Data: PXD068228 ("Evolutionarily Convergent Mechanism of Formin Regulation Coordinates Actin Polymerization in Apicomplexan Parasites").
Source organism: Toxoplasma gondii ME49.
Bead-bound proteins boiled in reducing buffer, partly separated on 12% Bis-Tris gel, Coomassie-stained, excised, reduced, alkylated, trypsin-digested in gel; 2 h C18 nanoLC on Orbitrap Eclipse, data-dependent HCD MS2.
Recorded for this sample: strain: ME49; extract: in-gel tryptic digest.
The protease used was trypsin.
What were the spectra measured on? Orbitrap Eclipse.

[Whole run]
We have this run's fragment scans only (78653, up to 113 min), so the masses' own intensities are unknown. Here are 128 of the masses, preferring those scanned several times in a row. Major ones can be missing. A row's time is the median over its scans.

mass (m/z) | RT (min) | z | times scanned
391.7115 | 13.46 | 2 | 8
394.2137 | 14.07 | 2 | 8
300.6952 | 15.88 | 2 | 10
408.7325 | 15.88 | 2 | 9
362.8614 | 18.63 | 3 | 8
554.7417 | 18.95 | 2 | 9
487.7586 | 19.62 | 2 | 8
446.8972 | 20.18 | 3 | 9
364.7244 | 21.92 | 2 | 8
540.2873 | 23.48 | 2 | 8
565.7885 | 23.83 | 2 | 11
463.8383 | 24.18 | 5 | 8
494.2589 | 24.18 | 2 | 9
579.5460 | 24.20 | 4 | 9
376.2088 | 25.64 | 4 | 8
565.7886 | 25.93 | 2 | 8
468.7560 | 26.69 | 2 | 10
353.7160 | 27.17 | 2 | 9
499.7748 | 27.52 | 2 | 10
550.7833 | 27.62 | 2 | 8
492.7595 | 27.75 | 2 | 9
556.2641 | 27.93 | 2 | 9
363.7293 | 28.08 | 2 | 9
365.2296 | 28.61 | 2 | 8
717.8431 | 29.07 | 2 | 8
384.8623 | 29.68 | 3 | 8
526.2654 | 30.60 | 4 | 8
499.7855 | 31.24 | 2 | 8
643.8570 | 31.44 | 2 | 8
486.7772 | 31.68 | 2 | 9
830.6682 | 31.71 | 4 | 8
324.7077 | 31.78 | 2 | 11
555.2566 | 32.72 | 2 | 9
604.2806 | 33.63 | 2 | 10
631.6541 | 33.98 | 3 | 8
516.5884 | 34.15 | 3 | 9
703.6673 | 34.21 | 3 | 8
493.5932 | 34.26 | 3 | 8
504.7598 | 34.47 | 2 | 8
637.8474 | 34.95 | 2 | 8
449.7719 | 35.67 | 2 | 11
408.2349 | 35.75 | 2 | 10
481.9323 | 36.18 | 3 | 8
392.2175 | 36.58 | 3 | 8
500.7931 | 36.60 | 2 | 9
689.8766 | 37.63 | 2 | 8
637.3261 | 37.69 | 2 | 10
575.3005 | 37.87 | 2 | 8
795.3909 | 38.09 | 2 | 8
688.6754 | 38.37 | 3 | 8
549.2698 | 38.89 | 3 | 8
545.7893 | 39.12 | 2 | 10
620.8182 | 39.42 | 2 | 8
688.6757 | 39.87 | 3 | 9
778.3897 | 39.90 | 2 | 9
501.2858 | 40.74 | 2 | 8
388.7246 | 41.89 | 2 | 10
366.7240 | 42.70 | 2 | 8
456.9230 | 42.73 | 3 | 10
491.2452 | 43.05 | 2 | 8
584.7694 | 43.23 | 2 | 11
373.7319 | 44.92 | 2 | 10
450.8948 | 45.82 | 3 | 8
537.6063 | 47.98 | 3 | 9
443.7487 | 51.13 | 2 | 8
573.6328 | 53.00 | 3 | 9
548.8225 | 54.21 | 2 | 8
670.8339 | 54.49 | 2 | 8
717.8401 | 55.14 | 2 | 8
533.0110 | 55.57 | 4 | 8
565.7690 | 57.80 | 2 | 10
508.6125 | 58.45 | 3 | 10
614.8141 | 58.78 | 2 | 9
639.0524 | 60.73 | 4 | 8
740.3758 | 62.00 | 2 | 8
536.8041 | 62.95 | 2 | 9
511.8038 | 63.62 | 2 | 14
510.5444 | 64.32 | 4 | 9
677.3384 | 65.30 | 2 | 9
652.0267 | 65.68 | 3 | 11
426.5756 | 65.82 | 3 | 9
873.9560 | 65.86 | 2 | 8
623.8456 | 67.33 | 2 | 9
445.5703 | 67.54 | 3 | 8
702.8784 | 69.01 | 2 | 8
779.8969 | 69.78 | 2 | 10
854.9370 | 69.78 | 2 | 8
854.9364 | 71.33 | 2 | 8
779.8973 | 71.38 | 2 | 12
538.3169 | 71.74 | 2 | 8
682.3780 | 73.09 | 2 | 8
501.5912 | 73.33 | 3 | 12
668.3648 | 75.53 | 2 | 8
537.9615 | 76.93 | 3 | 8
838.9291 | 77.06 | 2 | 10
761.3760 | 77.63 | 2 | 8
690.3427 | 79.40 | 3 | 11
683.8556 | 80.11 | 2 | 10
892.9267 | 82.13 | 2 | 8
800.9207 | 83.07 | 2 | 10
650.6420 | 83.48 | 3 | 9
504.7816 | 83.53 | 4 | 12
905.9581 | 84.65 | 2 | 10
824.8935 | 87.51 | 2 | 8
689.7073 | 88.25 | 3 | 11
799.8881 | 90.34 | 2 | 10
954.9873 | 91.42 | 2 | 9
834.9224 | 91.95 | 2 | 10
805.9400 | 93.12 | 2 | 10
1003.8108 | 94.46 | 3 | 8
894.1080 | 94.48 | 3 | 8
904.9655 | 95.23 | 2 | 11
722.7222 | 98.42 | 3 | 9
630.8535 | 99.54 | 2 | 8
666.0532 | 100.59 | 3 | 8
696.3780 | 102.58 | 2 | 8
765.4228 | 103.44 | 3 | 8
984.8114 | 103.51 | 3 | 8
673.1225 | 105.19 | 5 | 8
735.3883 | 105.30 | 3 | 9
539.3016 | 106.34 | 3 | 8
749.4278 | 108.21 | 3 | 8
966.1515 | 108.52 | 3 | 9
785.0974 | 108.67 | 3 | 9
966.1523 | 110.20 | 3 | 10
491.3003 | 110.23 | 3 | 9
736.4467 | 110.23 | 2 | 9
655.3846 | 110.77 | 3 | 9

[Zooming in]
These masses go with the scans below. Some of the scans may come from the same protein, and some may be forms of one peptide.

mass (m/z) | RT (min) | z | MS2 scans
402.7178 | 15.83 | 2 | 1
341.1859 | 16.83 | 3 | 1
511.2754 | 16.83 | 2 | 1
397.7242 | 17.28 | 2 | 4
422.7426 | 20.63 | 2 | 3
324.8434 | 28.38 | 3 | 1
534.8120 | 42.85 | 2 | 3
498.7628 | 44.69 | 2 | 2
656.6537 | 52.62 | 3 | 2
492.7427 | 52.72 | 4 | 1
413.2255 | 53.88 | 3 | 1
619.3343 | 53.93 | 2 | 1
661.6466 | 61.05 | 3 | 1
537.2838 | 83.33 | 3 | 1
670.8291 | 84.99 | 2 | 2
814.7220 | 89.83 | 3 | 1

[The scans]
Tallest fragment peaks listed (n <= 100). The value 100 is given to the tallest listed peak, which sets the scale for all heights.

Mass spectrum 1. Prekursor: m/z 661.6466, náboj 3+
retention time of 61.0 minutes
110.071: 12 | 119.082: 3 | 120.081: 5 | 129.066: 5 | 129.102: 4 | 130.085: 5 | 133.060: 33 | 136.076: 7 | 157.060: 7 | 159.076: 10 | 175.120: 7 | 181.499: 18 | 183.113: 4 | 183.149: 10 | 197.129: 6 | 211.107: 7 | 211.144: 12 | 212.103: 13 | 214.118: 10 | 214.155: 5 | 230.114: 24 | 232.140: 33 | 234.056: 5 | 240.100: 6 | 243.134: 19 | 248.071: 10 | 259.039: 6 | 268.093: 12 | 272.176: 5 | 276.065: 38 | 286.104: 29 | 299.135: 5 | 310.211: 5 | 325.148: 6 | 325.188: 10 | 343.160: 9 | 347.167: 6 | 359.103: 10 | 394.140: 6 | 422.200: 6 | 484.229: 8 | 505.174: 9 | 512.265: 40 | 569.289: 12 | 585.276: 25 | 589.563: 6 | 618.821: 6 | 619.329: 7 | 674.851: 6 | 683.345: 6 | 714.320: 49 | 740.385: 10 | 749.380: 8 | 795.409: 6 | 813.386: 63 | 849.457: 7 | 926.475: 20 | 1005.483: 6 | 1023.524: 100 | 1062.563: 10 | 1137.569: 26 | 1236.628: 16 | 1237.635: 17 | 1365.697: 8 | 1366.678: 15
Peptide matches:
- DC(cam)TQIEVNPLVETHDGR (high)
Labelled peaks: immonium H 110.071; y1+ 175.120; internal-PL-CO 183.149; internal-PL 211.144; internal-NP 212.103; internal-VN 214.118; internal-TQ 230.114; y2+ 232.140; internal-IE 243.134; a2+ 248.071; b2+ 276.065; internal-NPL 325.188; internal-EVN 343.160; y3+ 347.167; b3-H2O+ 359.103; y4+ 484.229; b4+ 505.174; y9++ 512.265; y10++ 569.289; y5+ 585.276; y11++ 618.821; y11++ isotope 619.329; y12++ 683.345; y6+ 714.320; y14-NH3++ 795.409; y7+ 813.386; y8+ 926.475; y9+ 1023.524; y10+ 1137.569; y11+ 1236.628; y11+ isotope 1237.635

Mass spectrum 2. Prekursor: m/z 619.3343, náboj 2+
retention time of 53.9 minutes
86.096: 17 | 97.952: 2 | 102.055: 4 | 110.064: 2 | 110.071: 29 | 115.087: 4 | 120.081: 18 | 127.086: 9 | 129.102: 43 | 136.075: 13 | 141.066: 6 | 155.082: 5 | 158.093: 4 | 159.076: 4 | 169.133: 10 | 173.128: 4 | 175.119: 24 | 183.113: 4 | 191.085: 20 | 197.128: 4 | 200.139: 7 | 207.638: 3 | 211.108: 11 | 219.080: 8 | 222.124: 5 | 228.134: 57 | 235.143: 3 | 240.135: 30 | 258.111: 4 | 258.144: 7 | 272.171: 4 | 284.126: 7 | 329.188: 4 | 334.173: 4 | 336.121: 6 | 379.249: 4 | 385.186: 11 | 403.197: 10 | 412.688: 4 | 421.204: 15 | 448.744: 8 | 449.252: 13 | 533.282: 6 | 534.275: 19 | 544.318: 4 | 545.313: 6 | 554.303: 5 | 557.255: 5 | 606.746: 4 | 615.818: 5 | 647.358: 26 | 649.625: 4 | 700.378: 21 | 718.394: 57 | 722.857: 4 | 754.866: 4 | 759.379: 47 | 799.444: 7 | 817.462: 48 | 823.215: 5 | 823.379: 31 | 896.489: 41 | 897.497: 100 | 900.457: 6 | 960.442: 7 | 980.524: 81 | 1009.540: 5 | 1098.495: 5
Peptide matches:
- EKYVAILMDR (high)
Labelled peaks: immonium L/I 86.096; a1+ 102.055; immonium Y 136.075; y1-NH3+ 158.093; y1+ 175.119; b2-H2O+ 240.135; b2+ 258.144; b3-H2O+ 403.197; b3+ 421.204; y4+ 534.275; y5+ 647.358; y6-H2O+ 700.378; y6+ 718.394; y7-H2O+ 799.444; y7+ 817.462; y8+ 980.524

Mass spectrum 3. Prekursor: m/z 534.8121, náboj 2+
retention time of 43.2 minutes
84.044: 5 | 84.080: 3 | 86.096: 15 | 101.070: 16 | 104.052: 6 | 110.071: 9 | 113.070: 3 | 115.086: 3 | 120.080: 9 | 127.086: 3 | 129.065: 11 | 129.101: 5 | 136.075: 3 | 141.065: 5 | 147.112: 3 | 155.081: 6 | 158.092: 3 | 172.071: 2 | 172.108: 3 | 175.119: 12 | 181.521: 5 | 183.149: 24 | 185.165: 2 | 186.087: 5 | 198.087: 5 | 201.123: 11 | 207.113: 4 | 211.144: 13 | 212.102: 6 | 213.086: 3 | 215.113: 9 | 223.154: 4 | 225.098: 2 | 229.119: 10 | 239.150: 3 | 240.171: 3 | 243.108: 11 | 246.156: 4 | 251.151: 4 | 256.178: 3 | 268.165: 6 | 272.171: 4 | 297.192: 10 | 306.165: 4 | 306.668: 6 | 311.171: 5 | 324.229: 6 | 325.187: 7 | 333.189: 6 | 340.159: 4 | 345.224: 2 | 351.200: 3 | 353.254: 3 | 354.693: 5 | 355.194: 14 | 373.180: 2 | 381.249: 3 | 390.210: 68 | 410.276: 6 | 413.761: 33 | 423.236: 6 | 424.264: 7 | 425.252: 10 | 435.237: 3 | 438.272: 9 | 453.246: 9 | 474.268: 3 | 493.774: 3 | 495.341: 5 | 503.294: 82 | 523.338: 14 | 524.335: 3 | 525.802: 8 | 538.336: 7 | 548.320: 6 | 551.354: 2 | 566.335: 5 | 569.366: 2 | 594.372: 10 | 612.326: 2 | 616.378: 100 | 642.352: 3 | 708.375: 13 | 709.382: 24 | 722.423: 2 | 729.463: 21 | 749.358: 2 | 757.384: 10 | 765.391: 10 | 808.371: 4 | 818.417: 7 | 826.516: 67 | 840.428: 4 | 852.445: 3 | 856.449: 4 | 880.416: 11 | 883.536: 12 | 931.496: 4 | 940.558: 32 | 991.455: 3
Peptide matches:
- GAGGPILIGSAR (high)
Labelled peaks: immonium L/I 86.096; a2+ 101.070; internal-GP-CO 127.086; b2+ 129.065; internal-GP 155.081; a3+ 158.092; y1+ 175.119; internal-PI-CO 183.149; b3+ 186.087; internal-PI 211.144; internal-GGP 212.102; a4+ 215.113; b4-H2O+ 225.098; b4+ 243.108; y2+ 246.156; internal-GPI 268.165; internal-PIL 324.229; internal-GGPI 325.187; y3+ 333.189; b5+ 340.159; y4-NH3+ 373.180; internal-GPIL 381.249; y4+ 390.210; y8++ 413.761; a6+ 425.252; b6-H2O+ 435.237; b6+ 453.246; y5+ 503.294; precursor-H2O++ 525.802; a7+ 538.336; b7-H2O+ 548.320; b7+ 566.335; y6+ 616.378; y7+ 729.463; y8+ 826.516; y9+ 883.536; y10+ 940.558

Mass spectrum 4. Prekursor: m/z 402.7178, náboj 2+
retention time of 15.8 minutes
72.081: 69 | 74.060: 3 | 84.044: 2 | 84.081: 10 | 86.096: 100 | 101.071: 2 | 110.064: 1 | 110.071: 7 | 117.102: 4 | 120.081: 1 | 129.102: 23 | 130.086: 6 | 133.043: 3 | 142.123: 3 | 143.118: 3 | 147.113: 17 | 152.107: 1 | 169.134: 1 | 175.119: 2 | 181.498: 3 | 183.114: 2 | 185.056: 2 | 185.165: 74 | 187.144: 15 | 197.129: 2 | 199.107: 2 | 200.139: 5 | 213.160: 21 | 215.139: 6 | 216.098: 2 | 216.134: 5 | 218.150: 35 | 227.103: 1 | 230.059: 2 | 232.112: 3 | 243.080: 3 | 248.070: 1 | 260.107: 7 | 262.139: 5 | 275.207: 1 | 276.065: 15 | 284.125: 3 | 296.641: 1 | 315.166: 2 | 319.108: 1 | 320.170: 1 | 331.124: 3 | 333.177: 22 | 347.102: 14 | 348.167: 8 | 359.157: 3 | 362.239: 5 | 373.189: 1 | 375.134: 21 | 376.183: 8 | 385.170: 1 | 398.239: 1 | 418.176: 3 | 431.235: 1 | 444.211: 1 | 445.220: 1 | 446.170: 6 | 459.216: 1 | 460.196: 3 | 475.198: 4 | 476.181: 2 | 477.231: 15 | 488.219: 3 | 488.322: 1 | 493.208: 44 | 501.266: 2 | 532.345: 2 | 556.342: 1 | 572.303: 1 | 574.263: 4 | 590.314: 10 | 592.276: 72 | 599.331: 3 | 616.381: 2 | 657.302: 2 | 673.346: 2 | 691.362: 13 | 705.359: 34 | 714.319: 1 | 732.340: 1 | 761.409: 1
Peptide matches:
- VLVC(cam)DAK (high)
Labelled peaks: immonium V 72.081; immonium K-NH3 84.081; immonium L/I 86.096; y1-H2O+ 129.102; y1-NH3+ 130.086; immonium C(cam) 133.043; y1+ 147.113; a2+ 185.165; y2-H2O+ 200.139; b2+ 213.160; y2+ 218.150; internal-VC(cam)-CO 232.112; internal-C(cam)D-CO 248.070; internal-VC(cam) 260.107; internal-C(cam)D 276.065; y5++ 296.641; y3-H2O+ 315.166; y3+ 333.177; internal-C(cam)DA 347.102; internal-LVC(cam) 373.189; internal-VC(cam)D 375.134; internal-VC(cam)DA 446.170; y4-H2O+ 475.198; y4-NH3+ 476.181; internal-LVC(cam)D 488.219; y4+ 493.208; y5-H2O+ 574.263; y5+ 592.276; y6+ 705.359
Likely also present: ITITNDK (2+), giving b2+ 215.139; y2+ 262.139; y3+ 376.183; y4+ 477.231; y5+ 590.314; y6+ 691.362

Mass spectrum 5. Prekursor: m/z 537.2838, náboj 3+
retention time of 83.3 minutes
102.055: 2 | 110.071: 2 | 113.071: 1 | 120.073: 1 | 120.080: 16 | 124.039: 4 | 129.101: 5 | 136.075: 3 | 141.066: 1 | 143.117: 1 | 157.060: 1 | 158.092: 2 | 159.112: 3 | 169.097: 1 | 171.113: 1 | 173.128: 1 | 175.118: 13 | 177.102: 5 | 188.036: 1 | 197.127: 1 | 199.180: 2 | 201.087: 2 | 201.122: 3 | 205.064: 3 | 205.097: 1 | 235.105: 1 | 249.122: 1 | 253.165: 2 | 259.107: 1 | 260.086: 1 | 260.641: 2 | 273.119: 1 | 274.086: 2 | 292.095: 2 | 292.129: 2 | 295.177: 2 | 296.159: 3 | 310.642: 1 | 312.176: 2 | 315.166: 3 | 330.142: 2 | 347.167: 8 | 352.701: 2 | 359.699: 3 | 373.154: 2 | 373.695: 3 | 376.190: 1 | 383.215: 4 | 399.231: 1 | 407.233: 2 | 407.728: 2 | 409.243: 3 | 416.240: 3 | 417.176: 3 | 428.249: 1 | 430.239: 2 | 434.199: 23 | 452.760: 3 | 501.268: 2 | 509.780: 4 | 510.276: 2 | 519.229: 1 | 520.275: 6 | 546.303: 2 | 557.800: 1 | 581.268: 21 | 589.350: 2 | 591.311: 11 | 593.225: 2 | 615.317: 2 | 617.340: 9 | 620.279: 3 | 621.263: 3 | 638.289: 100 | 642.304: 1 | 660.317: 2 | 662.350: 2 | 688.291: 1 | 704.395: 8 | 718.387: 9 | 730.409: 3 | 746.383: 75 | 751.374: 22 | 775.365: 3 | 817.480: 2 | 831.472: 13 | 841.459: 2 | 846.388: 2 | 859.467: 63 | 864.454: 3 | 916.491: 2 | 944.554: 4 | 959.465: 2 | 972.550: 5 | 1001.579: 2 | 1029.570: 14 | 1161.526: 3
Peptide matches:
- LREFAELLGFSGDR (high)
Labelled peaks: immonium E 102.055; immonium F 120.080; internal-LG-CO 143.117; y1-NH3+ 158.092; internal-LG 171.113; y1+ 175.118; internal-GF-CO 177.102; internal-AE 201.087; internal-GF 205.097; b2-NH3+ 253.165; internal-SGD 260.086; y2-NH3+ 273.119; internal-GFS 292.129; y6-H2O++ 310.642; y3-NH3+ 330.142; y3+ 347.167; b6++ 373.695; y7++ 376.190; b3+ 399.231; y4-NH3+ 417.176; b7++ 430.239; y4+ 434.199; b4+ 546.303; y5+ 581.268; b5+ 617.340; y6-H2O+ 620.279; y6-NH3+ 621.263; y6+ 638.289; a6+ 718.387; b6+ 746.383; y7+ 751.374; a7+ 831.472; b7-H2O+ 841.459; b7+ 859.467; y8+ 864.454; a8+ 944.554; b8+ 972.550; a9+ 1001.579; b9+ 1029.570

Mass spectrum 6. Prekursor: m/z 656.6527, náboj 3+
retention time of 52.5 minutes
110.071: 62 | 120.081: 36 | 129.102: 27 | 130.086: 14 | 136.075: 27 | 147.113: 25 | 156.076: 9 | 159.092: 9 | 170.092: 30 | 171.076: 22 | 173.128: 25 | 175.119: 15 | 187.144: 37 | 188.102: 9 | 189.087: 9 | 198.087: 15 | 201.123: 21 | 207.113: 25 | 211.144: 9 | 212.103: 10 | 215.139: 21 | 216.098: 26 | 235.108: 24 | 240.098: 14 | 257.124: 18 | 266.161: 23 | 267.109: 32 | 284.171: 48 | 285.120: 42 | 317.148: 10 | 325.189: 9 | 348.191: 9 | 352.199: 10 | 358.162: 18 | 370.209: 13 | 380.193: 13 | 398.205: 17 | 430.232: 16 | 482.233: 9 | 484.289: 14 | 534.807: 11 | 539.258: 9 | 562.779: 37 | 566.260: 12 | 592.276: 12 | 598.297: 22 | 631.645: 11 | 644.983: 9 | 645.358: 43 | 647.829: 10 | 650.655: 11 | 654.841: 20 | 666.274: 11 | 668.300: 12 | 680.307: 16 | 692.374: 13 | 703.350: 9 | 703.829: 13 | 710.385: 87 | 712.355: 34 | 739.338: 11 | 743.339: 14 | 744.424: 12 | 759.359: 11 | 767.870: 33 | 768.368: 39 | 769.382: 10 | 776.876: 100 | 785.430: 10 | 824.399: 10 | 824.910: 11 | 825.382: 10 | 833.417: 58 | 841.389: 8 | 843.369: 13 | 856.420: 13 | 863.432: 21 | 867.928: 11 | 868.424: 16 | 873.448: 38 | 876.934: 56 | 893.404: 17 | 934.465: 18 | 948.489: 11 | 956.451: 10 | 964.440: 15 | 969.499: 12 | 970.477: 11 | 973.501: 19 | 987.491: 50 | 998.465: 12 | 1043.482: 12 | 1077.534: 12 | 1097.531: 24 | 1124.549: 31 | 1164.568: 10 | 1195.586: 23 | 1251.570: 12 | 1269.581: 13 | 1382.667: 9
Peptide matches:
- GGTSIEDIAHNYPESIHK (high)
Labelled peaks: immonium H 110.071; y1-H2O+ 129.102; y1-NH3+ 130.086; immonium Y 136.075; y1+ 147.113; internal-TS-H2O 171.076; internal-SI-CO 173.128; a3+ 188.102; internal-TS 189.087; b3-H2O+ 198.087; internal-SI 201.123; b3+ 216.098; y2-H2O+ 266.161; y2+ 284.171; b4-H2O+ 285.120; internal-IED 358.162; b5-H2O+ 398.205; b10-H2O++ 482.233; y4+ 484.289; b11-H2O++ 539.258; y9++ 562.779; y10++ 598.297; precursor-H2O+++ 650.655; y11++ 654.841; y6-H2O+ 692.374; y12-H2O++ 703.350; y6+ 710.385; y12++ 712.355; y13-H2O++ 767.870; y13-NH3++ 768.368; y13++ 776.876; y14-NH3++ 824.910; y14++ 833.417; y7-NH3+ 856.420; y15-H2O++ 867.928; y15-NH3++ 868.424; y7+ 873.448; y15++ 876.934; y8+ 987.491; y9+ 1124.549; y10+ 1195.586

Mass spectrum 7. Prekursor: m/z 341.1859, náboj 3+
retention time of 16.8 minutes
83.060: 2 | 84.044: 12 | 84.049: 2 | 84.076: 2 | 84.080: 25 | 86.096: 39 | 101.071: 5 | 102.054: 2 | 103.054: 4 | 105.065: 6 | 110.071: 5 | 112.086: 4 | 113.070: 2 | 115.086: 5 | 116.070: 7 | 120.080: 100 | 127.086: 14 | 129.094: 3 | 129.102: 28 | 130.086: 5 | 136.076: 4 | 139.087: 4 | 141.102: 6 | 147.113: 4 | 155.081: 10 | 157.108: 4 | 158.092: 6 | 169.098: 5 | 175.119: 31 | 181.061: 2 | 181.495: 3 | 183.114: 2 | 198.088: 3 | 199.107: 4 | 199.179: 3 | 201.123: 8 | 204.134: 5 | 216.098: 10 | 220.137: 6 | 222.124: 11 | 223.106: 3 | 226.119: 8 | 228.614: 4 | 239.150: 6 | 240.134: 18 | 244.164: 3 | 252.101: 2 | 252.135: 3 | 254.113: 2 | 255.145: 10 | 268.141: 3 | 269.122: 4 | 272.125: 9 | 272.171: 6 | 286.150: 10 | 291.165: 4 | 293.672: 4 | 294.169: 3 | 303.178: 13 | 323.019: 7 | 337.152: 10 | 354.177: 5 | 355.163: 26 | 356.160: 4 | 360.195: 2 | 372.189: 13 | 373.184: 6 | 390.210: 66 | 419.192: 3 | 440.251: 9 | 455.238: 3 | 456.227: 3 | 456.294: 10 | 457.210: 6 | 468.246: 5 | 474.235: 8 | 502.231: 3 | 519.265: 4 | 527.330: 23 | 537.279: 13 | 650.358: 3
Peptide matches:
- QKDIFSQR (high)
Labelled peaks: immonium Q-NH3 84.044; immonium K-NH3 84.080; immonium L/I 86.096; a1+ 101.071; immonium R-NH3 112.086; b2-H2O++ 120.080; y1-H2O+ 157.108; y1-NH3+ 158.092; y1+ 175.119; internal-SQ-H2O 198.088; internal-SQ 216.098; b2-H2O+ 239.150; b2-NH3+ 240.134; y2-NH3+ 286.150; y2+ 303.178; b3-H2O+ 354.177; b3-NH3+ 355.163; b6++ 360.195; b3+ 372.189; y3-NH3+ 373.184; y3+ 390.210; b4-NH3+ 468.246; y4-H2O+ 519.265; y4+ 537.279; y5+ 650.358

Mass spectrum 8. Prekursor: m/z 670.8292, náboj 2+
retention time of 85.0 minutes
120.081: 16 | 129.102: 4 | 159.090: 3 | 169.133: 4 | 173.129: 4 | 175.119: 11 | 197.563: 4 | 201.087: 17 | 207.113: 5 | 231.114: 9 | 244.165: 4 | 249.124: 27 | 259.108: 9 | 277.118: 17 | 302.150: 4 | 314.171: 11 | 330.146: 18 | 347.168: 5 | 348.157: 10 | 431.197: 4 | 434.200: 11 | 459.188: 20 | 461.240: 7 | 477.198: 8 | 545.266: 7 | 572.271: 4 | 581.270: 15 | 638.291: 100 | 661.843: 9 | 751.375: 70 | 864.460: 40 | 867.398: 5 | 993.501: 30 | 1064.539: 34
Against scan 5, the neutral mass is about 269.19 Da lighter. The peaks in common include that scan's y1+, y3+, y4+, y5+, y6+, y7+ and y8+. Shifted by that mass: scan 5's b4+ to 277.118 (b2+ here), b5+ to 348.157 (b3+ here), b6+ to 477.198 (b4+ here).
Peptide matches:
- EFAELLGFSGDR (high)
Labelled peaks: immonium F 120.081; y1+ 175.119; internal-AE 201.087; a2+ 249.124; b2-H2O+ 259.108; b2+ 277.118; internal-AEL 314.171; b3-H2O+ 330.146; y3+ 347.168; b3+ 348.157; y4+ 434.200; b4-H2O+ 459.188; internal-FAEL 461.240; b4+ 477.198; b5-H2O+ 572.271; y5+ 581.270; y6+ 638.291; y7+ 751.375; y8+ 864.460; y9+ 993.501; y10+ 1064.539

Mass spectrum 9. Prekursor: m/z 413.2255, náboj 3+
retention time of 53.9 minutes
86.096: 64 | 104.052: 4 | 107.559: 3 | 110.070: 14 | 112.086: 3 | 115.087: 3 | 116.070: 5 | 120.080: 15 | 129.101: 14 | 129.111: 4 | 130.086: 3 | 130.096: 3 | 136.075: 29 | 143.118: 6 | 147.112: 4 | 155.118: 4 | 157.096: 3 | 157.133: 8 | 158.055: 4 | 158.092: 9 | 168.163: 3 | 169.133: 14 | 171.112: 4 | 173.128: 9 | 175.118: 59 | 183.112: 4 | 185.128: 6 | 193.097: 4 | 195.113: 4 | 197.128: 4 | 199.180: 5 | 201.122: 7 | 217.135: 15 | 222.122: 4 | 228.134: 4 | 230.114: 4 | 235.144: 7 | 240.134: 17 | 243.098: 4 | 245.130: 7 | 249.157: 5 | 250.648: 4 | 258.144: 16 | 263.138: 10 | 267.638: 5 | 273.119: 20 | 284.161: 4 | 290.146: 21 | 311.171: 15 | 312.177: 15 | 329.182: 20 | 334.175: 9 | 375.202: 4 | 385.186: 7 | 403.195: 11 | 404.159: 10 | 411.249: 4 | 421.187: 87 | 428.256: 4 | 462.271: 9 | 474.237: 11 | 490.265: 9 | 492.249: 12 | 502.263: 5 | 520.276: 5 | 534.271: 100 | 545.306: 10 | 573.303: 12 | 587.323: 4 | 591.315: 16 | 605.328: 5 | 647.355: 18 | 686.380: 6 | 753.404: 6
The same neutral mass as scan 2, in a different charge state and at about the same time. Shared peaks include that scan's b2+, y1+, y4+ and y5+.
Peptide matches:
- EKYVAILMDR (high)
Labelled peaks: immonium L/I 86.096; immonium M 104.052; immonium R-NH3 112.086; immonium Y 136.075; internal-VA-CO 143.118; internal-AI-CO 157.133; y1-NH3+ 158.092; internal-VA 171.112; y1+ 175.118; internal-AI 185.128; internal-LM-CO 217.135; internal-YV-CO 235.144; b2-H2O+ 240.134; internal-LM 245.130; b2+ 258.144; internal-YV 263.138; y4++ 267.638; y2-NH3+ 273.119; y2+ 290.146; internal-YVA 334.175; b3-H2O+ 403.195; y3-NH3+ 404.159; y3+ 421.187; internal-KYVA 462.271; b4-H2O+ 502.263; b4+ 520.276; y4+ 534.271; b5-H2O+ 573.303; b5+ 591.315; y5+ 647.355; b6-H2O+ 686.380

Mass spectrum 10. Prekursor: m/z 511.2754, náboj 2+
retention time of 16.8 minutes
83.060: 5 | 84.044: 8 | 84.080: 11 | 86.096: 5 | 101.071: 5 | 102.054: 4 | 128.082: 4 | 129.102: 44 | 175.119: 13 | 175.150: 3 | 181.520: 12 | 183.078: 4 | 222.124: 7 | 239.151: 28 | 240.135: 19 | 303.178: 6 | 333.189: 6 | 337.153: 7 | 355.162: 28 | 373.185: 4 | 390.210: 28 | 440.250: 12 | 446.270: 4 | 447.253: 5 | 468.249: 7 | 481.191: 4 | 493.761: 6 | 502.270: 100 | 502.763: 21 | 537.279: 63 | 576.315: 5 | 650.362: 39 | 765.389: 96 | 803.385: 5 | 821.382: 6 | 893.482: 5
Same neutral mass as scan 7, in a different charge state and at about the same time. Shared peaks include scan 7's y1+, y2+, y3+, y4+ and y5+.
Peptide matches:
- QKDIFSQR (high)
Labelled peaks: immonium Q-NH3 84.044; immonium K-NH3 84.080; immonium L/I 86.096; a1+ 101.071; y1+ 175.119; b2-H2O+ 239.151; b2-NH3+ 240.135; y2+ 303.178; b3-NH3+ 355.162; y3-NH3+ 373.185; y3+ 390.210; b4-NH3+ 468.249; precursor-H2O++ 502.270; precursor-NH3++ 502.763; y4+ 537.279; y5+ 650.362; y6+ 765.389; y7+ 893.482

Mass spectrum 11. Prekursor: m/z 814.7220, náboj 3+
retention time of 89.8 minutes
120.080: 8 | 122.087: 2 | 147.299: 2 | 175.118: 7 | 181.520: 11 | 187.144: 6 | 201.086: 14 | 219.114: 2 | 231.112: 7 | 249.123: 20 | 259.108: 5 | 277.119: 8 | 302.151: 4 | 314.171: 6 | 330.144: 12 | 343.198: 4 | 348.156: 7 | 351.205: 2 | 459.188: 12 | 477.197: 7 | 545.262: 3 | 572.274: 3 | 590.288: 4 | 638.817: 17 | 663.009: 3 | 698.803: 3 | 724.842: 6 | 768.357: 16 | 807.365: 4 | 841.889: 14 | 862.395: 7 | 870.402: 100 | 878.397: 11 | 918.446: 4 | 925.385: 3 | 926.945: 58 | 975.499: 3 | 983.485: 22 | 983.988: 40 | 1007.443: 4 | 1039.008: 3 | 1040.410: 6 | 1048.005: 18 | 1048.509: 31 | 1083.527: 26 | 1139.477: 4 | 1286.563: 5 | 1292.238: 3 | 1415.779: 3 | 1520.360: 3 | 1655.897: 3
Relative to scan 8, the neutral mass is about 1101.50 Da heavier. Shared peaks include scan 8's b2+, b3+, b4+ and y1+.
Peptide matches:
- EFAELLGFSGDRLEAAC(cam)QC(cam)IR (high)
Labelled peaks: immonium F 120.080; y1+ 175.118; internal-AE 201.086; internal-FA 219.114; a2+ 249.123; b2-H2O+ 259.108; b2+ 277.119; internal-AEL 314.171; b3-H2O+ 330.144; b3+ 348.156; b4-H2O+ 459.188; b4+ 477.197; b5-H2O+ 572.274; b5+ 590.288; y10++ 638.817; y12++ 724.842; y13++ 768.357; y6+ 807.365; y14++ 841.889; y15++ 870.402; y7+ 878.397; y16++ 926.945; y17++ 983.485; y17++ isotope 983.988; y8+ 1007.443; y18-H2O++ 1039.008; y18++ 1048.005; y18++ isotope 1048.509; y19++ 1083.527

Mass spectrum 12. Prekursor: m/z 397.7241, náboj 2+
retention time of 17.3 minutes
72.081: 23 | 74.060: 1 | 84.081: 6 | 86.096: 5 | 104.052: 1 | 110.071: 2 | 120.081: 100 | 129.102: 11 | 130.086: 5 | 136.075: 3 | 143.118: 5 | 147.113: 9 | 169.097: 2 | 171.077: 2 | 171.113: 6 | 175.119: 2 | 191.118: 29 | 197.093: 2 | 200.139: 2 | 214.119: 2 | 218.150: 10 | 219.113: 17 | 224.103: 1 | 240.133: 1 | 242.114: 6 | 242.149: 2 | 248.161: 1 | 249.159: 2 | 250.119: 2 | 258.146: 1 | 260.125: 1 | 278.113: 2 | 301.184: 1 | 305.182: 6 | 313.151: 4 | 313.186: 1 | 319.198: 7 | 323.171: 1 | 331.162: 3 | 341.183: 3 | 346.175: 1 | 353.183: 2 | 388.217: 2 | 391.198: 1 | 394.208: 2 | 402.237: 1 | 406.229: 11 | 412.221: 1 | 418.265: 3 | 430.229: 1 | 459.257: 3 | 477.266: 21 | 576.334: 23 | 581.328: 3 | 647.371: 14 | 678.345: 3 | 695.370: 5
Peptide matches:
- FAVASTAK (high)
Labelled peaks: immonium V 72.081; immonium T 74.060; immonium K-NH3 84.081; immonium F 120.081; y1-H2O+ 129.102; y1-NH3+ 130.086; internal-AV-CO 143.118; y1+ 147.113; internal-AV 171.113; a2+ 191.118; y2-H2O+ 200.139; y2+ 218.150; b2+ 219.113; internal-VAS-H2O 240.133; internal-AST-H2O 242.114; internal-AVA 242.149; internal-VAS 258.146; internal-AST 260.125; y3-H2O+ 301.184; y3+ 319.198; internal-ASTA 331.162; y4-H2O+ 388.217; y4+ 406.229; y5-H2O+ 459.257; y5+ 477.266; y6+ 576.334; y7+ 647.371

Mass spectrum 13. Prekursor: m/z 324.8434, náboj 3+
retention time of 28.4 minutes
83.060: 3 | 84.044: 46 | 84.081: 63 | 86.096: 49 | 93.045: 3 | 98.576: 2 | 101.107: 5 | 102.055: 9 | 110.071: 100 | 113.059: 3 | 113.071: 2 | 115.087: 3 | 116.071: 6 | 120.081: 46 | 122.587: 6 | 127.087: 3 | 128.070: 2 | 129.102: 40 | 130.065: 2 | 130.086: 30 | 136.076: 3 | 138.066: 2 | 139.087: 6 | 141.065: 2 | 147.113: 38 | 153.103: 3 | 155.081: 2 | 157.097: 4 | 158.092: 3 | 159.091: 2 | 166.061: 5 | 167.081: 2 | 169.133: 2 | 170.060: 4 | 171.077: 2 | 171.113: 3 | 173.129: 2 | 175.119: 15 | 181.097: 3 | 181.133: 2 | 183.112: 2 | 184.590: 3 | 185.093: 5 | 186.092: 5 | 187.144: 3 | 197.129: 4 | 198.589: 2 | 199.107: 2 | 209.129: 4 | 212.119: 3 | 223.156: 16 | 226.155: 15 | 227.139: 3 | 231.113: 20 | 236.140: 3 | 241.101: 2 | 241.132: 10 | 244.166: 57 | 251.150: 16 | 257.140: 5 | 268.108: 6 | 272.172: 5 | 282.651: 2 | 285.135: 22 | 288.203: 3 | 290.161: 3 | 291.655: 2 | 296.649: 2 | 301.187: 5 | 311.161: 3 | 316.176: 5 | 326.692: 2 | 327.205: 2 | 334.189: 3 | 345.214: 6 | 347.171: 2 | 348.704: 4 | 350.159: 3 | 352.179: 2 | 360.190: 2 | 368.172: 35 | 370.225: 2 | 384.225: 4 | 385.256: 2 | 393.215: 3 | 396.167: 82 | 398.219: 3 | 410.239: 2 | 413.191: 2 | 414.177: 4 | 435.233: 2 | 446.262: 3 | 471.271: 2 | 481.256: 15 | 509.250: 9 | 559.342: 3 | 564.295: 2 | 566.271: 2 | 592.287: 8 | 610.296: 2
Peptide matches:
- EFHITTPK (high)
Labelled peaks: immonium E-H2O 84.044; immonium K-NH3 84.081; immonium L/I 86.096; immonium K 101.107; a1+ 102.055; immonium H 110.071; immonium F 120.081; y2++ 122.587; y1-H2O+ 129.102; y1-NH3+ 130.086; y1+ 147.113; internal-TP-CO 171.113; internal-TP-H2O 181.097; b3-H2O++ 198.589; internal-TP 199.107; internal-HI-CO 223.156; y2-H2O+ 226.155; y2-NH3+ 227.139; y2+ 244.166; internal-HI 251.150; internal-FH-CO 257.140; internal-FH 285.135; y3-H2O+ 327.205; y3+ 345.214; y6++ 348.704; b3-H2O+ 396.167; internal-FHI 398.219; b3+ 414.177; y4+ 446.262; b4-H2O+ 509.250; y5+ 559.342; b5-H2O+ 610.296

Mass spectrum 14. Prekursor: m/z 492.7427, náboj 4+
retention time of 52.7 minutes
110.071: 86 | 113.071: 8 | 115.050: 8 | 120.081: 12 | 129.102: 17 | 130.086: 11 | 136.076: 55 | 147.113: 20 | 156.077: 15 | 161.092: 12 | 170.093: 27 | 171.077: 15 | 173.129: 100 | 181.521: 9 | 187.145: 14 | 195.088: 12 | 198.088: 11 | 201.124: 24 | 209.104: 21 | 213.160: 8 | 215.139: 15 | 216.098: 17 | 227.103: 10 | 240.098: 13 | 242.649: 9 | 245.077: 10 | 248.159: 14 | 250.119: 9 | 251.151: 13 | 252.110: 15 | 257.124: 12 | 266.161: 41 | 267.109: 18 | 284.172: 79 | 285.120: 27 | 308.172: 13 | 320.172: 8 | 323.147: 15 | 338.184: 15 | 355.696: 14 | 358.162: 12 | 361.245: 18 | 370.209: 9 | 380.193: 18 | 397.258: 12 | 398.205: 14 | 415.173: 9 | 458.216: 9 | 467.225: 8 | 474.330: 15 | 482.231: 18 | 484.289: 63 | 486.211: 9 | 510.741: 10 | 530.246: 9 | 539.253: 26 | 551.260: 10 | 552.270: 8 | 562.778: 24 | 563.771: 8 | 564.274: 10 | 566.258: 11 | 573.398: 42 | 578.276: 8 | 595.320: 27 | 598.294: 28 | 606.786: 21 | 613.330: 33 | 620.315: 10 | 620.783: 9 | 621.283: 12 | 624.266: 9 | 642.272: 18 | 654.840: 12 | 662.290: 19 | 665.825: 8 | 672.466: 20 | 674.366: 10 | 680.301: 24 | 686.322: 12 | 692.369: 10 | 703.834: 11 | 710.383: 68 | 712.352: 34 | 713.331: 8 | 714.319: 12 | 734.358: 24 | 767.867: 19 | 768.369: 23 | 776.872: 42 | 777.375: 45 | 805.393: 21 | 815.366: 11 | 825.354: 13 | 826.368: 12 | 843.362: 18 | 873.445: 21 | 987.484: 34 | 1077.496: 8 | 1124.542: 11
Same neutral mass as scan 6, at another charge and at about the same time. The peaks in common include scan 6's y7+, y8+, y9+, y9++, y10++, y11++, y12++ and y13++.
Peptide matches:
- GGTSIEDIAHNYPESIHK (high)
Labelled peaks: immonium H 110.071; b2+ 115.050; y1-H2O+ 129.102; y1-NH3+ 130.086; immonium Y 136.076; y1+ 147.113; internal-SI-CO 173.129; b3-H2O+ 198.088; internal-SI 201.124; internal-AH 209.104; b3+ 216.098; internal-PE 227.103; y4++ 242.649; internal-ED 245.077; internal-IH 251.151; internal-HN 252.110; y2-H2O+ 266.161; y2+ 284.172; b4-H2O+ 285.120; internal-SIH-H2O 320.172; internal-AHN 323.147; internal-SIH 338.184; y6++ 355.696; internal-IED 358.162; y3+ 397.258; b5-H2O+ 398.205; internal-HNY 415.173; internal-ESIH 467.225; b10-H2O++ 482.231; y4+ 484.289; internal-AHNY 486.211; b11-H2O++ 539.253; y9++ 562.778; internal-PESIH 564.274; y5-H2O+ 595.320; y10++ 598.294; y5+ 613.330; b12-H2O++ 620.783; b12-H2O++ isotope 621.283; b7-H2O+ 642.272; y11++ 654.840; y6-H2O+ 692.369; y12-NH3++ 703.834; y6+ 710.383; y12++ 712.352; y13-H2O++ 767.867; y13-H2O++ isotope 768.369; y13++ 776.872; y13++ isotope 777.375; y7+ 873.445; y8+ 987.484; b11-H2O+ 1077.496; y9+ 1124.542

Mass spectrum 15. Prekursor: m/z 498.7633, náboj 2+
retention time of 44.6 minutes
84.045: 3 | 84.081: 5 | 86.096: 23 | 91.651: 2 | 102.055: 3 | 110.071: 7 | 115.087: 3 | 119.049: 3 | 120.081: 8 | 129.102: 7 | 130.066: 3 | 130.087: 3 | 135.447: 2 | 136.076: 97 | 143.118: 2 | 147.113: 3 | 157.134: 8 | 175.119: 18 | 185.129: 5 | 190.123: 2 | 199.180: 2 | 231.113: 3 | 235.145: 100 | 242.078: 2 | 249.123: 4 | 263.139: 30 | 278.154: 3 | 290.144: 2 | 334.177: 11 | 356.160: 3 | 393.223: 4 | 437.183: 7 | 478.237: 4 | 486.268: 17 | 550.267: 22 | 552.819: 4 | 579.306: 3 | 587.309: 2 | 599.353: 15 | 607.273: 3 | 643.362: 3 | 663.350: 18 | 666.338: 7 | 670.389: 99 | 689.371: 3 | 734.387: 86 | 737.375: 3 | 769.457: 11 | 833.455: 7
Peptide matches:
- YVAILM(ox)DR (high)
Labelled peaks: immonium L/I 86.096; immonium Y 136.076; internal-AI-CO 157.134; y1+ 175.119; internal-AI 185.129; a2+ 235.145; b2+ 263.139; y2+ 290.144; b3+ 334.177; y3+ 437.183; y4-CH4SO+ 486.268; y4+ 550.267; y5-CH4SO+ 599.353; y5+ 663.350; y6-CH4SO+ 670.389; b6-H2O+ 689.371; y6+ 734.387; y7-CH4SO+ 769.457; y7+ 833.455
Likely also present: GDSASWAFR (2+), giving y3+ 393.223; y4+ 579.306; y5+ 666.338; y6+ 737.375

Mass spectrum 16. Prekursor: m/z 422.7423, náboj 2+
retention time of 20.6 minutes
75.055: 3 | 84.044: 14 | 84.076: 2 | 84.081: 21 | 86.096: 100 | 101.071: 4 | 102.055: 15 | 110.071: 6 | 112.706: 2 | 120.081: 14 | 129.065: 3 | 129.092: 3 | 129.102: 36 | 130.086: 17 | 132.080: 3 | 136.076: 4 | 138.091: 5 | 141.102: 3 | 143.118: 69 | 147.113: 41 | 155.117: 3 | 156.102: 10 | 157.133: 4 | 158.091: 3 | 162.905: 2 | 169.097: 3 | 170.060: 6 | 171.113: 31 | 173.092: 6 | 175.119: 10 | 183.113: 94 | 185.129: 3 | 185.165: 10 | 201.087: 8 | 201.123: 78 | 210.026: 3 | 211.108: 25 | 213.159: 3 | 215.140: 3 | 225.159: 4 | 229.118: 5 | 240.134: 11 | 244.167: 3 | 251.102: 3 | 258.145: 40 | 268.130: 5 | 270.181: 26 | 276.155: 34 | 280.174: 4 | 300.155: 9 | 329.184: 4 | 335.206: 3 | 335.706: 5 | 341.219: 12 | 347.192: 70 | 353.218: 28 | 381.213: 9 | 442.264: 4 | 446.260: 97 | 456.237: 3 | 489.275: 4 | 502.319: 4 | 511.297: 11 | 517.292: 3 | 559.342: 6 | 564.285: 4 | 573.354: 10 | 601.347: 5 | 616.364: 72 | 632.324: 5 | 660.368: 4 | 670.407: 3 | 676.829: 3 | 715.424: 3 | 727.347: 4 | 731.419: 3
Peptide matches:
- EVGIVAEK (high)
Labelled peaks: immonium E-H2O 84.044; immonium K-NH3 84.081; immonium L/I 86.096; a1+ 102.055; y1-H2O+ 129.102; y1-NH3+ 130.086; internal-GI-CO 143.118; y1+ 147.113; internal-GI 171.113; internal-AE-CO 173.092; internal-IV-CO 185.165; internal-AE 201.087; a2+ 201.123; b2-H2O+ 211.108; internal-IV 213.159; b2+ 229.118; a3+ 258.145; b3-H2O+ 268.130; internal-VGI 270.181; y2+ 276.155; y5++ 280.174; internal-VAE 300.155; y3-H2O+ 329.184; internal-GIVA 341.219; y3+ 347.192; b4-H2O+ 381.213; y4+ 446.260; y5+ 559.342; y6+ 616.364

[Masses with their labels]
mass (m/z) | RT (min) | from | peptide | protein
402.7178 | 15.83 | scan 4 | VLVC(cam)DAK | Succinate--CoA ligase [ADP-forming] subunit beta, mitochondrial (A0A125YHZ4)
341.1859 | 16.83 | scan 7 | QKDIFSQR | Succinate--CoA ligase [ADP-forming] subunit beta, mitochondrial (A0A125YHZ4)
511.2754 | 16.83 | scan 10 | QKDIFSQR | Succinate--CoA ligase [ADP-forming] subunit beta, mitochondrial (A0A125YHZ4)
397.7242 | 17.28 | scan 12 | FAVASTAK | Succinate--CoA ligase [ADP-forming] subunit beta, mitochondrial (A0A125YHZ4)
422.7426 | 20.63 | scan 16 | EVGIVAEK | Succinate--CoA ligase [ADP-forming] subunit beta, mitochondrial (A0A125YHZ4)
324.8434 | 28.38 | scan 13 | EFHITTPK | Succinate--CoA ligase [ADP-forming] subunit beta, mitochondrial (A0A125YHZ4)
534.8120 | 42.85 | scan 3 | GAGGPILIGSAR | Succinate--CoA ligase [ADP-forming] subunit beta, mitochondrial (A0A125YHZ4)
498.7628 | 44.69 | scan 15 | YVAILM(ox)DR | Succinate--CoA ligase [ADP-forming] subunit beta, mitochondrial (A0A125YHZ4)
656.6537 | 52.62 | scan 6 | GGTSIEDIAHNYPESIHK | Succinate--CoA ligase [ADP-forming] subunit beta, mitochondrial (A0A125YHZ4)
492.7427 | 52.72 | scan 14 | GGTSIEDIAHNYPESIHK | Succinate--CoA ligase [ADP-forming] subunit beta, mitochondrial (A0A125YHZ4)
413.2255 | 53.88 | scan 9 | EKYVAILMDR | Succinate--CoA ligase [ADP-forming] subunit beta, mitochondrial (A0A125YHZ4)
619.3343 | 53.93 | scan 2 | EKYVAILMDR | Succinate--CoA ligase [ADP-forming] subunit beta, mitochondrial (A0A125YHZ4)
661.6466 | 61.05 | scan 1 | DC(cam)TQIEVNPLVETHDGR | Succinate--CoA ligase [ADP-forming] subunit beta, mitochondrial (A0A125YHZ4)
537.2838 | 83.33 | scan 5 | LREFAELLGFSGDR | Succinate--CoA ligase [ADP-forming] subunit beta, mitochondrial (A0A125YHZ4)
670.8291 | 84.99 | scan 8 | EFAELLGFSGDR | Succinate--CoA ligase [ADP-forming] subunit beta, mitochondrial (A0A125YHZ4)
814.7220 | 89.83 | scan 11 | EFAELLGFSGDRLEAAC(cam)QC(cam)IR | Succinate--CoA ligase [ADP-forming] subunit beta, mitochondrial (A0A125YHZ4)

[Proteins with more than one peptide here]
- Scans 1, 2, 3, 4, 5, 6, 7, 8, 9, 10, 11, 12, 13, 14, 15 and 16: 13 peptides of Succinate--CoA ligase [ADP-forming] subunit beta, mitochondrial (TGME49_309752, A0A125YHZ4). These scans cover residues 85-100, 156-163, 195-234, 248-270, 280-303 and 314-321 of its 498 residues.